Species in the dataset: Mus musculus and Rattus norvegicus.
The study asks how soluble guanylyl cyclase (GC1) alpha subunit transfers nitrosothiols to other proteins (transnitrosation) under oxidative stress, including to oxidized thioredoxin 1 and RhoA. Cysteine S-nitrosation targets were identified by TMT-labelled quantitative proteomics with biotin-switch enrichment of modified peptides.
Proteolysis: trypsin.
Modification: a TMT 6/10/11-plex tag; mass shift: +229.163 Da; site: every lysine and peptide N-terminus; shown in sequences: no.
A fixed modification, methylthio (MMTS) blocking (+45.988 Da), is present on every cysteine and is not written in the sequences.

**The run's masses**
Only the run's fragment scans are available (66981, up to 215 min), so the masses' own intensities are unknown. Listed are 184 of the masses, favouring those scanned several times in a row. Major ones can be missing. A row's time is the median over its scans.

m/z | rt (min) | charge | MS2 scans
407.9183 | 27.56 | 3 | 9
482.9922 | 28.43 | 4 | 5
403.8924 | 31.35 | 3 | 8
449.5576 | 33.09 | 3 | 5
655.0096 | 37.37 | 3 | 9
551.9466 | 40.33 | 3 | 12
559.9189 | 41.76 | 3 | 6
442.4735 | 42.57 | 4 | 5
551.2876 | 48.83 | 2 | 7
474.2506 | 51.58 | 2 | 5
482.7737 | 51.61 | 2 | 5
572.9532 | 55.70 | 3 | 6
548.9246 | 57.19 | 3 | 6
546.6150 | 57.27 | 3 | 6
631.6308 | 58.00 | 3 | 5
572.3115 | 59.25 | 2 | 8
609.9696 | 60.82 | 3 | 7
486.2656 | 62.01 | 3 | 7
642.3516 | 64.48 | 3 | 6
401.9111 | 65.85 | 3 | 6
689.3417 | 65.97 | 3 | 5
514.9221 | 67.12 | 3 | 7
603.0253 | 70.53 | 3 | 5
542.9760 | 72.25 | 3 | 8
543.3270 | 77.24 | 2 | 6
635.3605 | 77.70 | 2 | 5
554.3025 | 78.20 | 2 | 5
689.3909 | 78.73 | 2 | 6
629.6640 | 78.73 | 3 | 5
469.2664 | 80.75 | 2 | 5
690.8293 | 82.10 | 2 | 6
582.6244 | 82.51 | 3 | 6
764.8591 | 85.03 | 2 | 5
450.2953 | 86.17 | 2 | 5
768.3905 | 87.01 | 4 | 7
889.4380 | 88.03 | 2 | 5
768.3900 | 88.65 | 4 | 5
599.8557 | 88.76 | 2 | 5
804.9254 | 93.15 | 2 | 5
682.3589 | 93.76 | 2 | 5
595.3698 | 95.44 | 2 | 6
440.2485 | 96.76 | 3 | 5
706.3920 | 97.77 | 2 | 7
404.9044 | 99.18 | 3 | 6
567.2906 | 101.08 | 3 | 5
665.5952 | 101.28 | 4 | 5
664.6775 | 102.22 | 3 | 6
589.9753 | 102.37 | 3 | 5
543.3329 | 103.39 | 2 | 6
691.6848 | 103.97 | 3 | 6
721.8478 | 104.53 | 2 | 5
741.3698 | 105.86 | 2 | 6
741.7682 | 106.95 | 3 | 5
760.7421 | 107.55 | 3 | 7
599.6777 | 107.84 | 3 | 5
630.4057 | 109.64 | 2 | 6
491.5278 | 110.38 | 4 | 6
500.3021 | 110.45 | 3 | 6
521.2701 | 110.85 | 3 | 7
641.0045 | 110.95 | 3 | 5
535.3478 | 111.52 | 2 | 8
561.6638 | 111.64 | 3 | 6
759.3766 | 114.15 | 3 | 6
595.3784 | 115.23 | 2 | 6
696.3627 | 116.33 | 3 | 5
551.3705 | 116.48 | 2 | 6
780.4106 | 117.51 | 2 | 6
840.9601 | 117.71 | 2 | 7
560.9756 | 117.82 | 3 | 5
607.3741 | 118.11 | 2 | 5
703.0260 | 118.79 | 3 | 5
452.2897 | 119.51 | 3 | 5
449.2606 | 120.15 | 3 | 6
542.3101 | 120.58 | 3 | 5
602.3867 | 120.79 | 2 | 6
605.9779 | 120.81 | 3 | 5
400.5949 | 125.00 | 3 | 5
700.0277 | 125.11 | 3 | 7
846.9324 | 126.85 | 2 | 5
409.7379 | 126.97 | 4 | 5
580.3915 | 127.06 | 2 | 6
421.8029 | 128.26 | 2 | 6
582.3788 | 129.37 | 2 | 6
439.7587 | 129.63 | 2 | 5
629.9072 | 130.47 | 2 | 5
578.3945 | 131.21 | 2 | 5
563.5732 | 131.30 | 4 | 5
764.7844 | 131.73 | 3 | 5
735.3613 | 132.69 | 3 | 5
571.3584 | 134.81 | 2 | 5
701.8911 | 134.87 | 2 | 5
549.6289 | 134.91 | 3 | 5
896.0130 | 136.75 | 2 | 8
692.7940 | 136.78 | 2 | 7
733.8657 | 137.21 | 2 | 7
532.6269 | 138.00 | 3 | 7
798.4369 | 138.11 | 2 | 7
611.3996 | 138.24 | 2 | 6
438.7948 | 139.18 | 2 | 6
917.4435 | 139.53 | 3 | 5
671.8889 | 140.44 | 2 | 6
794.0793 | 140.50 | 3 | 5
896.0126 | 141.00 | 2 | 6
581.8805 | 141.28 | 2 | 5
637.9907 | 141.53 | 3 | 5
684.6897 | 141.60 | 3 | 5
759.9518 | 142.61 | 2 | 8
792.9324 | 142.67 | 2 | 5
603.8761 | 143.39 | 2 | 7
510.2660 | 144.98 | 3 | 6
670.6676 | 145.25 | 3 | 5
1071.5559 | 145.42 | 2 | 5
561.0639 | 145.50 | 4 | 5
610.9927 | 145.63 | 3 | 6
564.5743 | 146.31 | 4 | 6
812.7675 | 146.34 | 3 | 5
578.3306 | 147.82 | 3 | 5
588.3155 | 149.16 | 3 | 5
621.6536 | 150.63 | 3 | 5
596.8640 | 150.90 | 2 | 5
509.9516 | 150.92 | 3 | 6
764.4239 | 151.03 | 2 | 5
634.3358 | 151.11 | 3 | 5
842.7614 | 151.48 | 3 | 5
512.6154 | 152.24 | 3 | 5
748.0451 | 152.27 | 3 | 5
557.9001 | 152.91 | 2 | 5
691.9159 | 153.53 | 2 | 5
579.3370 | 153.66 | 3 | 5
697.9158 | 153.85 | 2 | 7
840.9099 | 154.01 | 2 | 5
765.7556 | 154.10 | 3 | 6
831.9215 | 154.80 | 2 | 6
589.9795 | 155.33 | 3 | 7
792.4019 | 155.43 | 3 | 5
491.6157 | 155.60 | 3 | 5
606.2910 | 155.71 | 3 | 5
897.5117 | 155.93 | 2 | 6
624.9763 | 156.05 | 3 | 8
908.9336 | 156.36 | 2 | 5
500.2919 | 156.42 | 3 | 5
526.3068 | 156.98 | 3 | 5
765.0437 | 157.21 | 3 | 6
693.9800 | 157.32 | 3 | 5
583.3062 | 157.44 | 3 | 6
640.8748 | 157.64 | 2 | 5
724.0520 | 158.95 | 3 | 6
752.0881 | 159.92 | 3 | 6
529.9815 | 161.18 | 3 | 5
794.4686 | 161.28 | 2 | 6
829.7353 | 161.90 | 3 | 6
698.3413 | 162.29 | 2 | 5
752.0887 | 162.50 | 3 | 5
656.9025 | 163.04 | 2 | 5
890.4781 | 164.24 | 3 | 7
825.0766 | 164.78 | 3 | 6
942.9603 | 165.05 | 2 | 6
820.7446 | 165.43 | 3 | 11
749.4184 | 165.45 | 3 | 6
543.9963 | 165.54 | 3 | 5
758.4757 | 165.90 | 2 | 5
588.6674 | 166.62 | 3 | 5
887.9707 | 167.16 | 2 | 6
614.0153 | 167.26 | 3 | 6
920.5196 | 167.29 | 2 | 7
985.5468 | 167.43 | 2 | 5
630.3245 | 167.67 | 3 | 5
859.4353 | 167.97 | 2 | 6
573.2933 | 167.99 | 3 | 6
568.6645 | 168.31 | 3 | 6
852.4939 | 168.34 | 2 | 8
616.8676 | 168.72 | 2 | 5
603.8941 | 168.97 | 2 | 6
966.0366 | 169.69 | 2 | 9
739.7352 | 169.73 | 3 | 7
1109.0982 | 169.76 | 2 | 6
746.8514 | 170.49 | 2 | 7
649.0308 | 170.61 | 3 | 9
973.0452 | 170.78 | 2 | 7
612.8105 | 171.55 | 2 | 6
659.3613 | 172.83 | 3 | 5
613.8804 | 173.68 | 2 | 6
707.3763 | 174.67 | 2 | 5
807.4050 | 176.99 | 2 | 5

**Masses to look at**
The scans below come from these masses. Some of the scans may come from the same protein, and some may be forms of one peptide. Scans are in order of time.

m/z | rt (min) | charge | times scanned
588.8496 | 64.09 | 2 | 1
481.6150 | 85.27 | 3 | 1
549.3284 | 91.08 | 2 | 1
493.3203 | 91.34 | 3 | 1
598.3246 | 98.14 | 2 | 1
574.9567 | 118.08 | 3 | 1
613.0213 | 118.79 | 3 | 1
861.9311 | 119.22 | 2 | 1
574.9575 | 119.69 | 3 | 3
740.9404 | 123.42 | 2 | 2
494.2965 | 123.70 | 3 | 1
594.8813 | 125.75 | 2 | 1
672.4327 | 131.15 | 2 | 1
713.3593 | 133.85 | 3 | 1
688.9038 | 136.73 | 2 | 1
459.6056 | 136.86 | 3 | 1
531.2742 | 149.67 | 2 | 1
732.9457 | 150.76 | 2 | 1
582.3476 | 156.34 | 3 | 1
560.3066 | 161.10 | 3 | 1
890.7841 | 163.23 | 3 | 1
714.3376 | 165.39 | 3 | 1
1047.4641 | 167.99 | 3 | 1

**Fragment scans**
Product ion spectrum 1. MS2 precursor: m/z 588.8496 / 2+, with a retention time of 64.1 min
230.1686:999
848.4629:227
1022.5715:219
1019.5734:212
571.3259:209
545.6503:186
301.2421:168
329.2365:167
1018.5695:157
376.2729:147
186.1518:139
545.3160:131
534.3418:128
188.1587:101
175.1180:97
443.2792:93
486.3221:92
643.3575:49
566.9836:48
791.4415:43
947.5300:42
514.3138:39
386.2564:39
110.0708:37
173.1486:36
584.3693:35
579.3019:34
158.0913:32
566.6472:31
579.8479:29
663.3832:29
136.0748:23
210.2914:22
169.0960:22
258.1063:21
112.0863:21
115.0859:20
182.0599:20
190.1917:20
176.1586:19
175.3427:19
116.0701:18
Fragment ions: tag ion (230.1686); int GAE (258.1063); a1 (301.2421); b1 (329.2365); y1 (376.2729); b2 (386.2564); b3 (443.2792); a4 (486.3221); b4 (514.3138); y3 (534.3418); p-H2O^2 (579.8479); b5 (643.3575); y4 (663.3832); y6 (791.4415); y7 (848.4629)
Putative peptide: VGGAEGTK (confidence 99%)

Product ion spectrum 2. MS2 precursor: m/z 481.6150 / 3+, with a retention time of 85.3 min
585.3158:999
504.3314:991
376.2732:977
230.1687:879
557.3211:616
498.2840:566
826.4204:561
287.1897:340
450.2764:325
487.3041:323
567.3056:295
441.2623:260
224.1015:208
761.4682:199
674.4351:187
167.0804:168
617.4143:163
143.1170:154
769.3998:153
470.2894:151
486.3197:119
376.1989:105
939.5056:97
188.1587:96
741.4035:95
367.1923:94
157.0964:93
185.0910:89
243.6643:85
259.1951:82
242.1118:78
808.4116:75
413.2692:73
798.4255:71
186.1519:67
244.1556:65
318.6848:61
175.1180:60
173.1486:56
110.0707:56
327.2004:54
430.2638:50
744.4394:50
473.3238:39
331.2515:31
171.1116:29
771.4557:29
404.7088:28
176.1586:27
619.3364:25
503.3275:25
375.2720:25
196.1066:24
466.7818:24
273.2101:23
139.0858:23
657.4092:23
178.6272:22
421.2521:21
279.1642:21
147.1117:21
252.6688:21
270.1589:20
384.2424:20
Fragment ions: int GL-CO (143.1170); int SP-CO (157.0964); int SP-H2O (167.0804); int GL (171.1116); int SP (185.0910); int GSP-H2O (224.1015); tag ion (230.1687); int GSP (242.1118); y2-NH3^2 (244.1556); y2^2 (252.6688); a1 (259.1951); b1 (287.1897); y1 (376.2732); b2 (384.2424); a3 (413.2692); y6-NH3^2 (421.2521); b3 (441.2623); a4 (470.2894); y2-H2O (486.3197); y2-NH3 (487.3041); b4 (498.2840); y2 (504.3314); a5 (557.3211); b5-H2O (567.3056); b5 (585.3158); y3 (617.4143); y4-NH3 (657.4092); y4 (674.4351); a7 (741.4035); y5-NH3 (744.4394); y5 (761.4682); b7 (769.3998); a8 (798.4255); b8-H2O (808.4116); b8 (826.4204); b9 (939.5056)
Putative peptide: GPGGSPSGLQK (confidence 99%)

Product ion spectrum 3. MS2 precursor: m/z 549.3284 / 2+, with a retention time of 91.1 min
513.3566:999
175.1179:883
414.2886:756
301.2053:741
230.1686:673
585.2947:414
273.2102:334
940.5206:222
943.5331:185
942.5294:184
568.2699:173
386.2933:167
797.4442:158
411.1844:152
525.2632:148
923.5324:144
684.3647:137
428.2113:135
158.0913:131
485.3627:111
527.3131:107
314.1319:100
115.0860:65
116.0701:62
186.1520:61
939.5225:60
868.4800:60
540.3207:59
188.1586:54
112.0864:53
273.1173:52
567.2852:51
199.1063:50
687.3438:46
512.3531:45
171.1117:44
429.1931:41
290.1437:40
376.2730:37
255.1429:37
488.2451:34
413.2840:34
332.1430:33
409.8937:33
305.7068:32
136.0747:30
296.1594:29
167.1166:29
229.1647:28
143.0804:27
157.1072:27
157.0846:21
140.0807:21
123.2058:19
Fragment ions: immonium R-NH3 (112.0864); y1-H2O (157.1072); y1-NH3 (158.0913); int PT-CO (171.1117); y1 (175.1179); int PT (199.1063); tag ion (230.1686); y2-NH3 (273.1173); a1 (273.2102); y2 (290.1437); int PPT (296.1594); b1 (301.2053); int PTD (314.1319); a2 (386.2933); int PPTD (411.1844); b2 (414.2886); a3 (485.3627); y4 (488.2451); b3 (513.3566); p-H2O^2 (540.3207); y5-H2O (567.2852); y5-NH3 (568.2699); y5 (585.2947); y6 (684.3647); y7 (797.4442); b7 (923.5324)
Putative peptide: ALVPPTDR (confidence 99%)

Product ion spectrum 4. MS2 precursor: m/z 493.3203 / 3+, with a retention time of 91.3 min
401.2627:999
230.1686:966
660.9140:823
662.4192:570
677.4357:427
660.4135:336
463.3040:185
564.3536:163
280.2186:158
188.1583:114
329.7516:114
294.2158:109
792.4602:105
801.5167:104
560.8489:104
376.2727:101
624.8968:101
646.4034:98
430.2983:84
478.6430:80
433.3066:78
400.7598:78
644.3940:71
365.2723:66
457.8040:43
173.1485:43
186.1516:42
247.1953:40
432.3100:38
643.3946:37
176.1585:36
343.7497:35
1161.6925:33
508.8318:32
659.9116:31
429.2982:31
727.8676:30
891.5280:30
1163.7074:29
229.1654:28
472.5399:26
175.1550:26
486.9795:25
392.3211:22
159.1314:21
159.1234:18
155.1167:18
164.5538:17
Fragment ions: tag ion (230.1686); b1^2 (294.2158); b2^2 (343.7497); y1 (376.2727); b3^2 (401.2627); b4^2 (457.8040); y2 (463.3040); y3 (564.3536); y4-NH3 (660.4135); y4 (677.4357); y5 (792.4602); b3 (801.5167); y6 (891.5280)
Putative peptide: KVDITSK (confidence 99%)

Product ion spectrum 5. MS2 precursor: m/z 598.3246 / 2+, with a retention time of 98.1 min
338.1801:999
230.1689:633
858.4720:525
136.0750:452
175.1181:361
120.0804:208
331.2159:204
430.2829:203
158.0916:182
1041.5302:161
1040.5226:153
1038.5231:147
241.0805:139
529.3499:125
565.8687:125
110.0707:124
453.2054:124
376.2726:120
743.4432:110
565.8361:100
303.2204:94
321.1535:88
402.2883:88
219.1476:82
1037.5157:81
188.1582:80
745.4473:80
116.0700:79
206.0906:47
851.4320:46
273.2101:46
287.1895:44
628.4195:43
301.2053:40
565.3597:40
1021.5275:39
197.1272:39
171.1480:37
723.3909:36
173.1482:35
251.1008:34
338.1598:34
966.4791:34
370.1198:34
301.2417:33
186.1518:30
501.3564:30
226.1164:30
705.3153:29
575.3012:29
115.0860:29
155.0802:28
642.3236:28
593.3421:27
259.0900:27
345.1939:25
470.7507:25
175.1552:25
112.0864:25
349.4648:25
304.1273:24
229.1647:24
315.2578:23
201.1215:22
Fragment ions: immonium R-NH3 (112.0864); immonium Y (136.0750); y1-NH3 (158.0916); y1 (175.1181); tag ion (230.1689); a1 (303.2204); y2-NH3 (321.1535); b1 (331.2159); y2 (338.1801); a2 (402.2883); b2 (430.2829); y3 (453.2054); a3 (501.3564); b3 (529.3499); b4 (628.4195); b5 (743.4432); b6 (858.4720); b7 (1021.5275)
Putative peptide: TVVVDDYR (confidence 99%)

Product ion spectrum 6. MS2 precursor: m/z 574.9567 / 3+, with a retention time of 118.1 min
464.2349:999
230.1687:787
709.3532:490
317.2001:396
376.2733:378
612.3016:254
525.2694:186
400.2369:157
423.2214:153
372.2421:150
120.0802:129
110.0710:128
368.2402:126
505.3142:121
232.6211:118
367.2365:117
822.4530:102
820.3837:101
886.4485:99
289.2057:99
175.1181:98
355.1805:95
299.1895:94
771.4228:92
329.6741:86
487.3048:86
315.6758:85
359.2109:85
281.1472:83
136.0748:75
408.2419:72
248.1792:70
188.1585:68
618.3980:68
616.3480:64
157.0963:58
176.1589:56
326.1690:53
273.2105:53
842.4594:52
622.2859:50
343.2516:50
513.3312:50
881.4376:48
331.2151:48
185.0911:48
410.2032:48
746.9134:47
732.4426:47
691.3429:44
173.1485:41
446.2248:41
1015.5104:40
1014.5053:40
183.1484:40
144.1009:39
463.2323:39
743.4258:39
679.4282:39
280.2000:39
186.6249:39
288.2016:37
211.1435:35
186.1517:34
Fragment ions: int PS-CO (157.0963); int PL-CO (183.1484); int PS (185.0911); int PL (211.1435); tag ion (230.1687); a1 (289.2057); b1 (317.2001); int PLD (326.1690); y4^2 (355.1805); y1 (376.2733); b2-CH4SO (400.2369); y5-H2O^2 (410.2032); int PPLD (423.2214); b2-H2O (446.2248); b2 (464.2349); y2 (525.2694); y3 (612.3016); y4-H2O (691.3429); y4 (709.3532); a5 (743.4258); b5 (771.4228); y5-NH3 (820.3837); b6-CH4SO (822.4530); b6 (886.4485); b7 (1014.5053); b7 iso1 (1015.5104)
Putative peptide: SM(ox)PPLDQPSCK (confidence 99%)

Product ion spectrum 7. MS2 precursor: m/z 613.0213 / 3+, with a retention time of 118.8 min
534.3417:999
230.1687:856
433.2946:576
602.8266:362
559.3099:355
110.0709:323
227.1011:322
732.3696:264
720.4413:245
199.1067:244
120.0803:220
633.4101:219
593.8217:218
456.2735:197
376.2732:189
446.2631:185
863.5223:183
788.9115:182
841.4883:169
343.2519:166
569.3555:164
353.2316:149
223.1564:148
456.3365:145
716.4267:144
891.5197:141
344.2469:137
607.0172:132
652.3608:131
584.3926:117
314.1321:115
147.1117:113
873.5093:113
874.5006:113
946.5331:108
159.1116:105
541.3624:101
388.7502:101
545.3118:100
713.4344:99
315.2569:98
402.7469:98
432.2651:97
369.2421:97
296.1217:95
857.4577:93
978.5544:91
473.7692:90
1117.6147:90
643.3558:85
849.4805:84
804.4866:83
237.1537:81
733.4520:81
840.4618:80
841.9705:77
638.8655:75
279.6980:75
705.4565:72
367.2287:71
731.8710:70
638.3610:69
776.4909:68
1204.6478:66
Fragment ions: immonium F (120.0803); int PE-CO (199.1067); int PE (227.1011); tag ion (230.1687); b2^2 (237.1537); int SPE-H2O (296.1217); int SPE (314.1321); b4^2 (367.2287); y1 (376.2732); b5^2 (402.7469); y2 (433.2946); b6^2 (446.2631); b2-NH3 (456.2735); y7^2 (473.7692); y3 (534.3417); b8^2 (559.3099); b3-NH3 (569.3555); b9-H2O^2 (593.8217); b9^2 (602.8266); p-H2O^3 (607.0172); y4 (633.4101); b10-H2O^2 (643.3558); b10^2 (652.3608); a4 (705.4565); b4-NH3 (716.4267); y5 (720.4413); b4 (733.4520); a5 (776.4909); b5 (804.4866); y6 (849.4805); a6 (863.5223); b6-H2O (873.5093); b6-NH3 (874.5006); b6 (891.5197); y7 (946.5331); b8 (1117.6147); b9 (1204.6478)
Putative peptide: RSIFASPESVTGK (confidence 99%)

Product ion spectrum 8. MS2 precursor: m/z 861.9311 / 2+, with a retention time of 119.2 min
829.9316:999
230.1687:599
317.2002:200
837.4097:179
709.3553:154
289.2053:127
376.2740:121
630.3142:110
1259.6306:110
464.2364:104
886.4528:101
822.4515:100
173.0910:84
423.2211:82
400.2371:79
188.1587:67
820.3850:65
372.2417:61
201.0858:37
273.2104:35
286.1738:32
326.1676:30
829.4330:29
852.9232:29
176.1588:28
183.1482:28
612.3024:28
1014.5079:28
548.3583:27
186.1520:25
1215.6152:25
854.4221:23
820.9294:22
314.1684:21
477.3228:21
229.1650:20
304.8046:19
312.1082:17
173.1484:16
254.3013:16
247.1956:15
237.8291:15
Same neutral mass as scan 6, at another charge. Shared peaks include that scan's b1, b2, b6, b7, y1, y3 and y4.
Fragment ions: tag ion (230.1687); a1 (289.2053); b1 (317.2002); int PLD (326.1676); y1 (376.2740); b2-CH4SO (400.2371); int PPLD (423.2211); b2 (464.2364); y3 (612.3024); y9^2 (630.3142); y4 (709.3553); y5-NH3 (820.3850); b6-CH4SO (822.4515); p-CH4SO^2 (829.9316); y5 (837.4097); p-H2O^2 (852.9232); b6 (886.4528); b7 (1014.5079); y9 (1259.6306)
Putative peptide: SM(ox)PPLDQPSCK (confidence 99%)

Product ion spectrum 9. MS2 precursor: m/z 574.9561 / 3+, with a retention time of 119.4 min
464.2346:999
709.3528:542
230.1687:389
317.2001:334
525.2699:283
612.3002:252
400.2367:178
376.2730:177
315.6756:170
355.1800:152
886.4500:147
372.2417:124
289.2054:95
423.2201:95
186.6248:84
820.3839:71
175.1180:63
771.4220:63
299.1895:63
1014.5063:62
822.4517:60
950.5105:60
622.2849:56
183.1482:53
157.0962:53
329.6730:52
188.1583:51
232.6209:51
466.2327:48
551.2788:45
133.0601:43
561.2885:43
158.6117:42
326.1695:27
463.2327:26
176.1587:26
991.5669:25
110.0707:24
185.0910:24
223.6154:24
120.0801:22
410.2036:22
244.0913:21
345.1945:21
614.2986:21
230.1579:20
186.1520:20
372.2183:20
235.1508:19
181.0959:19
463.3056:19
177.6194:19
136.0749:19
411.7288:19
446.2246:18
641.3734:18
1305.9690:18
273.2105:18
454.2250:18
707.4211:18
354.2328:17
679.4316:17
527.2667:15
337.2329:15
Same neutral mass as scan 8, in a different charge state and at about the same time. The peaks in common include scan 8's b1, b2, b6, b7, y1, y3 and y4.
Fragment ions: int PS-CO (157.0962); int PS (185.0910); tag ion (230.1687); int DQ (244.0913); a1 (289.2054); b1 (317.2001); int PLD (326.1695); y4^2 (355.1800); y1 (376.2730); b2-CH4SO (400.2367); y5-H2O^2 (410.2036); int PPLD (423.2201); b2-H2O (446.2246); int PLDQ (454.2250); b2 (464.2346); y2 (525.2699); int PPLDQ (551.2788); b3 (561.2885); y3 (612.3002); b5-CH4SO (707.4211); y4 (709.3528); b5 (771.4220); y5-NH3 (820.3839); b6-CH4SO (822.4517); b6 (886.4500); b7-CH4SO (950.5105); b7 (1014.5063)
Putative peptide: SM(ox)PPLDQPSCK (confidence 99%)

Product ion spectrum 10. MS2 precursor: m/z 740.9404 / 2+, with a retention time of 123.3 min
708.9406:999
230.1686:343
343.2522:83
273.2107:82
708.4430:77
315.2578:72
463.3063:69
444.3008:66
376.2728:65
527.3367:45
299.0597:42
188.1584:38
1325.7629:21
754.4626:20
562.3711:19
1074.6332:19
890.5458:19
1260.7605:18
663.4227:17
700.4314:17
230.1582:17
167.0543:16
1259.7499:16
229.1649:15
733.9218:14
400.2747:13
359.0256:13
Fragment ions: tag ion (230.1686); a1 (315.2578); b1 (343.2522); y1 (376.2728); b2 (444.3008); y2 (463.3063); b3-CH4SO (527.3367); y3 (562.3711); y4 (663.4227); p-CH4SO^2 (708.9406); b5-CH4SO (754.4626); y6 (890.5458); y8-CH4SO (1074.6332)
Putative peptide: LTM(ox)LNTVSK (confidence 99%)

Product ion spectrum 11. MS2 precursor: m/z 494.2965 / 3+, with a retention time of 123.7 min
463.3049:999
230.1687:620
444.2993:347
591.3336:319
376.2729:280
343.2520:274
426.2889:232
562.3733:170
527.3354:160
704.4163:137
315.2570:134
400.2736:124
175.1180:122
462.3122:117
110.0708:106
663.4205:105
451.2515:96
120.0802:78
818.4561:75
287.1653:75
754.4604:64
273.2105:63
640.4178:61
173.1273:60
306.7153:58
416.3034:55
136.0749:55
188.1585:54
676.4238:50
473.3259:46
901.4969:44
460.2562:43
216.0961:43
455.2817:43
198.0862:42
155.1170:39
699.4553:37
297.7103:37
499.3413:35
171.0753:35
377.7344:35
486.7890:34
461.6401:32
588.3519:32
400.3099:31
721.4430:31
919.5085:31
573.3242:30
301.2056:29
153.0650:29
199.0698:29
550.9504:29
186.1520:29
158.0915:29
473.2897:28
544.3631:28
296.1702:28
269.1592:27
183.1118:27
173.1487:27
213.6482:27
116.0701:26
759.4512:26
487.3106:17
Same neutral mass as scan 10, in a different charge state and at about the same time. The peaks in common include that scan's b1, b2, y1, y2, y3 and y4.
Fragment ions: int NT-H2O (198.0862); int NT (216.0961); tag ion (230.1687); a1 (315.2570); b1 (343.2520); y1 (376.2729); a2 (416.3034); b2-H2O (426.2889); b2 (444.2993); y2 (463.3049); b3-CH4SO (527.3354); y3-H2O (544.3631); y3 (562.3733); b3-H2O (573.3242); b3 (591.3336); b4-CH4SO (640.4178); y4 (663.4205); a4 (676.4238); b4 (704.4163); b5-CH4SO (754.4604); y5-H2O (759.4512); b5 (818.4561); b6-H2O (901.4969); b6 (919.5085)
Putative peptide: LTM(ox)LNTVSK (confidence 99%)

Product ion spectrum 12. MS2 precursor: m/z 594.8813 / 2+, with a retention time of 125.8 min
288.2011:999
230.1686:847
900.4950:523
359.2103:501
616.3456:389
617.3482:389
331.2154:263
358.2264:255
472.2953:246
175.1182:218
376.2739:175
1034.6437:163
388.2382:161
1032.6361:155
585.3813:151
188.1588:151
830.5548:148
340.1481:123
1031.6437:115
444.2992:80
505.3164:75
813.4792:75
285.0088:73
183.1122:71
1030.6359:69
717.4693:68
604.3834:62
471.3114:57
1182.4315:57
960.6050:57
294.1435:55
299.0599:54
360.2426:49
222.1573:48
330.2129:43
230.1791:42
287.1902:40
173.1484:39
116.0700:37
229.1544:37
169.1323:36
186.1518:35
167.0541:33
Fragment ions: no assignments
Putative peptide: unidentified

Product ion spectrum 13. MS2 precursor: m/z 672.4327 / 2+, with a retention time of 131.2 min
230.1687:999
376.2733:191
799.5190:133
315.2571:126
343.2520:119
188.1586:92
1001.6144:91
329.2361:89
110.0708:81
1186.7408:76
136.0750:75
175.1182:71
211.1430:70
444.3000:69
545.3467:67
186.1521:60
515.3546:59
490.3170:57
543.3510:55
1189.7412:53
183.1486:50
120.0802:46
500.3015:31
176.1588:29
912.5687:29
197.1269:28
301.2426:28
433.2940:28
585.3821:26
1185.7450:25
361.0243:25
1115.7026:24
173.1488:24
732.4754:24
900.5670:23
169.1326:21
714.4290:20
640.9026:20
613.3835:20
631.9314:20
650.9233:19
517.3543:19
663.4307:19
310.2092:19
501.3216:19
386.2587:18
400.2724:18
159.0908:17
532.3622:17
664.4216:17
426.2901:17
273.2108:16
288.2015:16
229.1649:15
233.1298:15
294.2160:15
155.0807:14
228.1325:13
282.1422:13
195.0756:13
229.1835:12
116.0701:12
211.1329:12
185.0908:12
Fragment ions: tag ion (230.1687); int PLV (310.2092); a1 (315.2571); b1 (343.2520); y1 (376.2733); b2-H2O (426.2901); b2 (444.3000); y2 (490.3170); a3 (517.3543); b3 (545.3467); p-H2O^2 (663.4307); y5 (799.5190); y6 (900.5670); y7 (1001.6144)
Putative peptide: ITTPLVNK (confidence 70%); or none of these (confidence 30%)
Apparently also in the isolation window: VGNLTVVGK (2+), giving b2 (386.2587); y2 (433.2940); b3 (500.3015); y3 (532.3622); b4 (613.3835); b5 (714.4290); y5 (732.4754); b7 (912.5687)

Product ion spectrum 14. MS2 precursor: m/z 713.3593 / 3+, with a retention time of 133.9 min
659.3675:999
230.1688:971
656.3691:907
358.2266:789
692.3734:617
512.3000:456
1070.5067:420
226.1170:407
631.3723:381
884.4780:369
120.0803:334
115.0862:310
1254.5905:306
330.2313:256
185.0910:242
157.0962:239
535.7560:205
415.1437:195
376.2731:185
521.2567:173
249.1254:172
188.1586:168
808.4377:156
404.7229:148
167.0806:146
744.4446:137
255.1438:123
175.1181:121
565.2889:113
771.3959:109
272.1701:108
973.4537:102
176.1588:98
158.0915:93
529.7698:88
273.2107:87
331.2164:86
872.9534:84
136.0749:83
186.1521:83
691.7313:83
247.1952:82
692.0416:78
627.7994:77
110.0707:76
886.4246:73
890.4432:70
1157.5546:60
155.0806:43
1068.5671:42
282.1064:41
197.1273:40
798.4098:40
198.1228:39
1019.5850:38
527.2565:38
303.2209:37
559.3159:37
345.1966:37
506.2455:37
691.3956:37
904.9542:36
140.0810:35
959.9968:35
Fragment ions: immonium F (120.0803); int PG (155.0806); int PS-CO (157.0962); y1-NH3 (158.0915); int PS-H2O (167.0806); y1 (175.1181); int PS (185.0910); int PQ-CO (198.1228); int PQ (226.1170); tag ion (230.1688); y2-NH3 (255.1438); y2 (272.1701); a1 (330.2313); b1 (358.2266); int PSDD (415.1437); b3 (512.3000); int PGFPQ (527.2565); y10^2 (535.7560); y5 (559.3159); y12^2 (627.7994); a4 (631.3723); y6 (656.3691); b4 (659.3675); y7 (771.3959); b6 (884.4780); y8 (886.4246); y9 (973.4537); b8 (1068.5671); y10 (1070.5067); y12 (1254.5905)
Putative peptide: QPGFPQPSPSDDPSLSPR (confidence 99%)

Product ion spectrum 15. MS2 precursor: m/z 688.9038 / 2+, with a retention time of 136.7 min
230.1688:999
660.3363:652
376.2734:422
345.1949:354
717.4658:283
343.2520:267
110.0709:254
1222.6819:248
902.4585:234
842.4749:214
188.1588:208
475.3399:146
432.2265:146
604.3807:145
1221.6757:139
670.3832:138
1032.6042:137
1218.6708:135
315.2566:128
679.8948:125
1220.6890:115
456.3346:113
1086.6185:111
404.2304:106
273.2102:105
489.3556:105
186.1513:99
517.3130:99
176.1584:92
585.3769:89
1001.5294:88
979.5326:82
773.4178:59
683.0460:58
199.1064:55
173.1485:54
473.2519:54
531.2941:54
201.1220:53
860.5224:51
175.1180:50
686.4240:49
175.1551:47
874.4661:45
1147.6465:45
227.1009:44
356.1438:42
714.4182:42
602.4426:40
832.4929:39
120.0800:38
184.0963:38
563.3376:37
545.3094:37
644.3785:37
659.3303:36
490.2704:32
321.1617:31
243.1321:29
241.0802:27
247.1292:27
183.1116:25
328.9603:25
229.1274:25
Fragment ions: tag ion (230.1688); b1 (345.1949); y1 (376.2734); a2 (404.2304); b2 (432.2265); y2 (475.3399); a3 (517.3130); b3 (545.3094); y3 (604.3807); b4 (660.3363); p-H2O^2 (679.8948); y4 (717.4658); b5 (773.4178); y5 (832.4929); a6 (874.4661); b6 (902.4585); b7 (1001.5294); y7 (1032.6042)
Putative peptide: DSLDIEVK (confidence 99%)

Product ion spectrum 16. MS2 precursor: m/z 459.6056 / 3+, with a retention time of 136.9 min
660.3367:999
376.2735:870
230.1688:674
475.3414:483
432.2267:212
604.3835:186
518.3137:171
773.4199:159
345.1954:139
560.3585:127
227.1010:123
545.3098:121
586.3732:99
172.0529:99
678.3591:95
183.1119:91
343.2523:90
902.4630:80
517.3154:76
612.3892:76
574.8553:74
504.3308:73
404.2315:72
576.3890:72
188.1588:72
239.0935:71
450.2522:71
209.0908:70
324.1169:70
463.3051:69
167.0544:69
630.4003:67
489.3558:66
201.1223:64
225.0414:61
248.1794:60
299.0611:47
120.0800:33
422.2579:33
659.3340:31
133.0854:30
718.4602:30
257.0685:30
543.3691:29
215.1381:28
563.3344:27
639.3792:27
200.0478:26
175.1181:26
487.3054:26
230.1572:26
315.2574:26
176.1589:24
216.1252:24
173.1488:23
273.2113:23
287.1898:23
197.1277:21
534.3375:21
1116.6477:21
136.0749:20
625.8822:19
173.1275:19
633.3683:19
Same neutral mass as scan 15, at another charge and at about the same time. Shared peaks include scan 15's b2, b3, b4, b5, b6, y1, y2 and y3.
Fragment ions: int SL-CO (173.1275); int SL-H2O (183.1119); int SL (201.1223); tag ion (230.1688); b1 (345.1954); y1 (376.2735); a2 (404.2315); b2 (432.2267); y2 (475.3414); a3 (517.3154); b3 (545.3098); y3-H2O (586.3732); y3 (604.3835); b4 (660.3367); b5 (773.4199); b6 (902.4630)
Putative peptide: DSLDIEVK (confidence 99%)

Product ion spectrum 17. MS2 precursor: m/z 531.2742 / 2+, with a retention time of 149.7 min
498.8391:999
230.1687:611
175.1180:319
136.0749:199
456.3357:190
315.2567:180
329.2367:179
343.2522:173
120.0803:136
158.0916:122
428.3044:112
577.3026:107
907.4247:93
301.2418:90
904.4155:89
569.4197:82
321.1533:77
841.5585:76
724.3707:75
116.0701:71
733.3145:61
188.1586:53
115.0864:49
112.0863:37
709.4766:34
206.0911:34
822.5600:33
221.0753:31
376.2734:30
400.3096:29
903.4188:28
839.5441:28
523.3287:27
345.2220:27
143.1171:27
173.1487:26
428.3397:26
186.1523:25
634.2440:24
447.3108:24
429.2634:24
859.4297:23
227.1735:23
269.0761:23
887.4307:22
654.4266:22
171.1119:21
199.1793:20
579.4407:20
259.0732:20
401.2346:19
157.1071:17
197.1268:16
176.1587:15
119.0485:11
Fragment ions: no assignments
Putative peptide: unidentified

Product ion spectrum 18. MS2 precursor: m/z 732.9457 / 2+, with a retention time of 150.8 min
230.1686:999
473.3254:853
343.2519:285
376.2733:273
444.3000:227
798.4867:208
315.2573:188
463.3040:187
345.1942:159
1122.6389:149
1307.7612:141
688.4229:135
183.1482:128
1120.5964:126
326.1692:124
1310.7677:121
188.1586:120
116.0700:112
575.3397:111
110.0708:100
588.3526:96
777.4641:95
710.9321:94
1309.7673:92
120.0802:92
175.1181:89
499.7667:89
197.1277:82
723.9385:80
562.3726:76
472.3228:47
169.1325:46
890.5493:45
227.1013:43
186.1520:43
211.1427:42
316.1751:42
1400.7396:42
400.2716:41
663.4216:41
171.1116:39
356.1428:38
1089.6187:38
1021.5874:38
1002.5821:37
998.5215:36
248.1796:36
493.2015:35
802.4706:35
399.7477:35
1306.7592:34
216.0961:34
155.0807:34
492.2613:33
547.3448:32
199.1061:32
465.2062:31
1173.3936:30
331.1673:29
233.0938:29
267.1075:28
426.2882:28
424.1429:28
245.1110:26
Compared with scan 10, this peptide measures about 15.99 Da lighter. Shared peaks include that scan's b1, b2, y1, y2, y3, y4 and y6.
Fragment ions: tag ion (230.1686); a1 (315.2573); b1 (343.2519); y1 (376.2733); b2-H2O (426.2882); b2 (444.3000); y2 (463.3040); a3 (547.3448); y3 (562.3726); b3 (575.3397); y4 (663.4216); b4 (688.4229); p-H2O^2 (723.9385); y5 (777.4641); b5 (802.4706); y6 (890.5493); b7 (1002.5821); y7 (1021.5874); b8 (1089.6187); y8 (1122.6389)
Putative peptide: LTMLNTVSK (confidence 99%)

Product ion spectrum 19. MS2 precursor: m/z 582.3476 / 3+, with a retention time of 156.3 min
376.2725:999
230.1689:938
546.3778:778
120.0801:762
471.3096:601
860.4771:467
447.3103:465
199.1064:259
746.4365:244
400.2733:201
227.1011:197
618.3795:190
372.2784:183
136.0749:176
Fragment ions: immonium F (120.0801); int PE-CO (199.1064); int PE (227.1011); tag ion (230.1689); a2 (372.2784); y1 (376.2725); b2 (400.2733); y2 (447.3103); b3 (471.3096); y3 (546.3778); b4 (618.3795); b5 (746.4365); b6 (860.4771)
Putative peptide: GIAFQNPEIVAK (confidence 99%)

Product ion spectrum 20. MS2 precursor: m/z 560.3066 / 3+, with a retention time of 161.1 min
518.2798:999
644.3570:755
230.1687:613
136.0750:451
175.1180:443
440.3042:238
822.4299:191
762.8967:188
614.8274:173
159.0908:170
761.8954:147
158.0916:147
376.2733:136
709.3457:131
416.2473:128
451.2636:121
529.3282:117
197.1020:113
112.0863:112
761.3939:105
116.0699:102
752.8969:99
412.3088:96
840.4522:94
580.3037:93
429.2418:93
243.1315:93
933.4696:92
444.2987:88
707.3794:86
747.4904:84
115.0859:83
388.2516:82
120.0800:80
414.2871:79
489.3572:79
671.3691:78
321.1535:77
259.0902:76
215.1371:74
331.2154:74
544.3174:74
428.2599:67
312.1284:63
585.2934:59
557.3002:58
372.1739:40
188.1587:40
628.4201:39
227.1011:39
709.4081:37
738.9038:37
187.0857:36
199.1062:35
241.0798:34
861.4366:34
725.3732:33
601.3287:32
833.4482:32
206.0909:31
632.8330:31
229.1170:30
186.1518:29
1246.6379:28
Fragment ions: immonium R-NH3 (112.0863); immonium Y (136.0750); y1-NH3 (158.0916); immonium W (159.0908); y1 (175.1180); int LE-CO (215.1371); int ID (229.1170); tag ion (230.1687); int EE-H2O (241.0798); int LE (243.1315); int EE (259.0902); y2-NH3 (321.1535); int LEE (372.1739); a1 (388.2516); b1 (416.2473); b5^2 (429.2418); y3 (451.2636); y8^2 (518.2798); b2 (529.3282); y4 (580.3037); b8^2 (614.8274); b3 (644.3570); b9^2 (671.3691); y5 (709.3457); b10^2 (752.8969); y6 (822.4299); b5-NH3 (840.4522); y10-NH3 (1246.6379)
Putative peptide: WIDGRLEELYR (confidence 99%)

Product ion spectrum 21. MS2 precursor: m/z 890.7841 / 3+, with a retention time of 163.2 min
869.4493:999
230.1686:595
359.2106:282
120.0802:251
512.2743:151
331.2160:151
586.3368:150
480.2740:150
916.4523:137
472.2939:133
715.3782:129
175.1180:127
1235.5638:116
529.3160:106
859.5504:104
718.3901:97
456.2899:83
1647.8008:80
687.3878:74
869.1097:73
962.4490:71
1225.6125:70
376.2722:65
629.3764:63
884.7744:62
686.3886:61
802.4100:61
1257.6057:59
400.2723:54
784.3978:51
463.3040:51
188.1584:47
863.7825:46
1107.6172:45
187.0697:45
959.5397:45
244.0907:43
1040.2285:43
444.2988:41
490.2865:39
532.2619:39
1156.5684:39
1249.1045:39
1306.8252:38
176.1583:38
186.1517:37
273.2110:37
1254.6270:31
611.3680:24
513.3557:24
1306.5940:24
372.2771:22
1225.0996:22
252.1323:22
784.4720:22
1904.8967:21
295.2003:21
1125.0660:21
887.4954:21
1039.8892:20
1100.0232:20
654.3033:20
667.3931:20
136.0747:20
Fragment ions: immonium F (120.0802); y1 (175.1180); int GE (187.0697); tag ion (230.1686); int GGE (244.0907); a1 (331.2160); b1 (359.2106); a2 (444.2988); b2 (472.2939); y7-CH4SO^2 (480.2740); y7^2 (512.2743); b3 (529.3160); b4 (586.3368); y11-CH4SO^2 (686.3886); a5 (687.3878); b5 (715.3782); y11^2 (718.3901); b6-H2O (784.3978); b6 (802.4100); p-CH4SO^3 (869.4493); p-H2O^3 (884.7744); b7 (916.4523); y7-CH4SO (959.5397); y19^2 (1100.0232); y20^2 (1156.5684); b10 (1235.5638); b11 (1306.5940); b14 (1647.8008); b17 (1904.8967)
Putative peptide: ELGGESNFGDALLDAGESM(ox)KR (confidence 99%)

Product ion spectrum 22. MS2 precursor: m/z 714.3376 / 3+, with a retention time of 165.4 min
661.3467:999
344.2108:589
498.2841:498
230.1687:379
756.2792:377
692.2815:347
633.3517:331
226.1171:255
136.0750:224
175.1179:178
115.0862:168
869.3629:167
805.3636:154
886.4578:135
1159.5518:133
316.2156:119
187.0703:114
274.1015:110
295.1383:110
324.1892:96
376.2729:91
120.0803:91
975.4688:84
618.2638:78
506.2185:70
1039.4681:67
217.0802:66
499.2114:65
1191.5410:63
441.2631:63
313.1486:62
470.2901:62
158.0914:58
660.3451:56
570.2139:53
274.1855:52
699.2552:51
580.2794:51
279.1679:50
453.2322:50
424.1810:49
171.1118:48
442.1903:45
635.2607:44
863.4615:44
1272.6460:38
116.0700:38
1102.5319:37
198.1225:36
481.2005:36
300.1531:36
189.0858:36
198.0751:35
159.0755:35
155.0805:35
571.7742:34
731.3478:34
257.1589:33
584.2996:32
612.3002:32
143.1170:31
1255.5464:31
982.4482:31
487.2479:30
Fragment ions: immonium Y (136.0750); int GL-CO (143.1170); int PG (155.0805); y1-NH3 (158.0914); int EG-CO (159.0755); int GL (171.1118); y1 (175.1179); int EG (187.0703); int SE-CO (189.0858); int PQ-CO (198.1225); int SE (217.0802); int PQ (226.1171); tag ion (230.1687); y2-NH3 (257.1589); int SEG (274.1015); y2 (274.1855); int PQS-H2O (295.1383); int EGL (300.1531); int PQS (313.1486); a1 (316.2156); b1 (344.2108); b2 (441.2631); int PQSE (442.1903); a3 (470.2901); b3 (498.2841); int PQSEG (499.2114); y4-CH4SO (506.2185); y4 (570.2139); a4 (633.3517); y5-CH4SO (635.2607); b4 (661.3467); y6-CH4SO (692.2815); y5 (699.2552); y6 (756.2792); y7-CH4SO (805.3636); y7 (869.3629); b6 (886.4578); y9-CH4SO (975.4688); y8 (982.4482); y9 (1039.4681); b8 (1102.5319); b9 (1159.5518); y11-CH4SO (1191.5410); y11 (1255.5464); b10 (1272.6460)
Putative peptide: NPGYPQSEGLLGECM(ox)VR (confidence 99%)

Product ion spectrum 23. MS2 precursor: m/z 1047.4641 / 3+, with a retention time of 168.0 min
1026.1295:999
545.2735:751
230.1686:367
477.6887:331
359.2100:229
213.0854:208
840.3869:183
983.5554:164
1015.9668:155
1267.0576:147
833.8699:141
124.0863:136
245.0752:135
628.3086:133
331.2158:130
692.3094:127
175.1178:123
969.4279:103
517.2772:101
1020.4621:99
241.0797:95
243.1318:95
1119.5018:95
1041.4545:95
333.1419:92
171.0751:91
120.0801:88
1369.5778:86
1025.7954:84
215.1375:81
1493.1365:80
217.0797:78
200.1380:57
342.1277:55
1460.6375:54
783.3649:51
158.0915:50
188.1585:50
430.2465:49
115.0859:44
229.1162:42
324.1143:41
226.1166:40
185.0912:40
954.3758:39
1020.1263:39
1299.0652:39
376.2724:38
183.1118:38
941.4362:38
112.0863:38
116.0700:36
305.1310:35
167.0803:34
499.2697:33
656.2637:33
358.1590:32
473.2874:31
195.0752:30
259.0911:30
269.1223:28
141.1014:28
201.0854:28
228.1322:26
Fragment ions: immonium R-NH3 (112.0863); y1-NH3 (158.0915); y1 (175.1178); tag ion (230.1686); y4^2 (305.1310); y2 (324.1143); a1 (331.2158); int PDE (342.1277); int IDE (358.1590); b1 (359.2100); b2 (430.2465); y7^2 (477.6887); a3 (517.2772); b3 (545.2735); b4-CH4SO (628.3086); y10^2 (656.2637); b4 (692.3094); y13^2 (833.8699); b6-CH4SO (840.3869); y7 (954.3758); b7-CH4SO (969.4279); p-CH4SO^3 (1026.1295); p-H2O^3 (1041.4545)
Putative peptide: EADM(ox)PDEVNIDELLELDSEEERCR (confidence 90%)

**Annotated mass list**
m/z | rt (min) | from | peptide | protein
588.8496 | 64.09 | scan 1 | VGGAEGTK | Sh3gl1 (or a close relative)
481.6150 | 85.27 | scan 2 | GPGGSPSGLQK | Ppp1r14a
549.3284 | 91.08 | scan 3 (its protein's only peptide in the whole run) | ALVPPTDR | Vbp1 (rests on one peptide)
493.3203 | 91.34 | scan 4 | KVDITSK | Sh3gl1
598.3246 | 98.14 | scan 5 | TVVVDDYR | Wdr55
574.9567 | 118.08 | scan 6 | SM(ox)PPLDQPSCK | Sh3gl1
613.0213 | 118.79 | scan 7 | RSIFASPESVTGK | Smndc1
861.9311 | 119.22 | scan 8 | SM(ox)PPLDQPSCK | Sh3gl1
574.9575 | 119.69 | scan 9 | SM(ox)PPLDQPSCK | Sh3gl1
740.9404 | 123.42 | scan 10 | LTM(ox)LNTVSK | Sh3gl1
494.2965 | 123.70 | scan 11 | LTM(ox)LNTVSK | Sh3gl1
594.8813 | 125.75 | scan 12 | no label | -
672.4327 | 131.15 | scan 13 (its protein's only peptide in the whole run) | ITTPLVNK (uncertain) | Coq10b, if the peptide is right (rests on one peptide)
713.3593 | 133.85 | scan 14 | QPGFPQPSPSDDPSLSPR | Ppp1r14a
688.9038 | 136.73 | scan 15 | DSLDIEVK | Sh3gl1
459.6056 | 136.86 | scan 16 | DSLDIEVK | Sh3gl1
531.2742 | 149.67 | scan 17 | no label | -
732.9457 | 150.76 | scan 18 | LTMLNTVSK | Sh3gl1
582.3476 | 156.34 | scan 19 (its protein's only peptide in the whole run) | GIAFQNPEIVAK | Lama2 (rests on one peptide)
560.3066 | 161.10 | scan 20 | WIDGRLEELYR | Ppp1r14a
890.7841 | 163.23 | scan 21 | ELGGESNFGDALLDAGESM(ox)KR | Sh3gl1
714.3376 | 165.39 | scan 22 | NPGYPQSEGLLGECM(ox)VR | Sh3gl1
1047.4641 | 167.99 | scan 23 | EADM(ox)PDEVNIDELLELDSEEERCR | Ppp1r14a

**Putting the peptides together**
- Scans 1, 4, 6, 8, 9, 10, 11, 15, 16, 18, 21 and 22: 7 peptides of Endophilin-A2 (Sh3gl1, O35964, Rattus norvegicus). These scans cover residues 21-28, 39-45, 68-76, 83-99, 103-123, 129-136 and 302-312 of its 368 residues. 1 of the peptides could also come from a close relative.
- Scans 2, 14, 20 and 23: 4 peptides of Protein phosphatase 1 regulatory subunit 14A (Ppp1r14a, Q99MC0, Rattus norvegicus). These scans cover residues 22-32, 55-65, 68-91 and 121-138 of its 147 residues.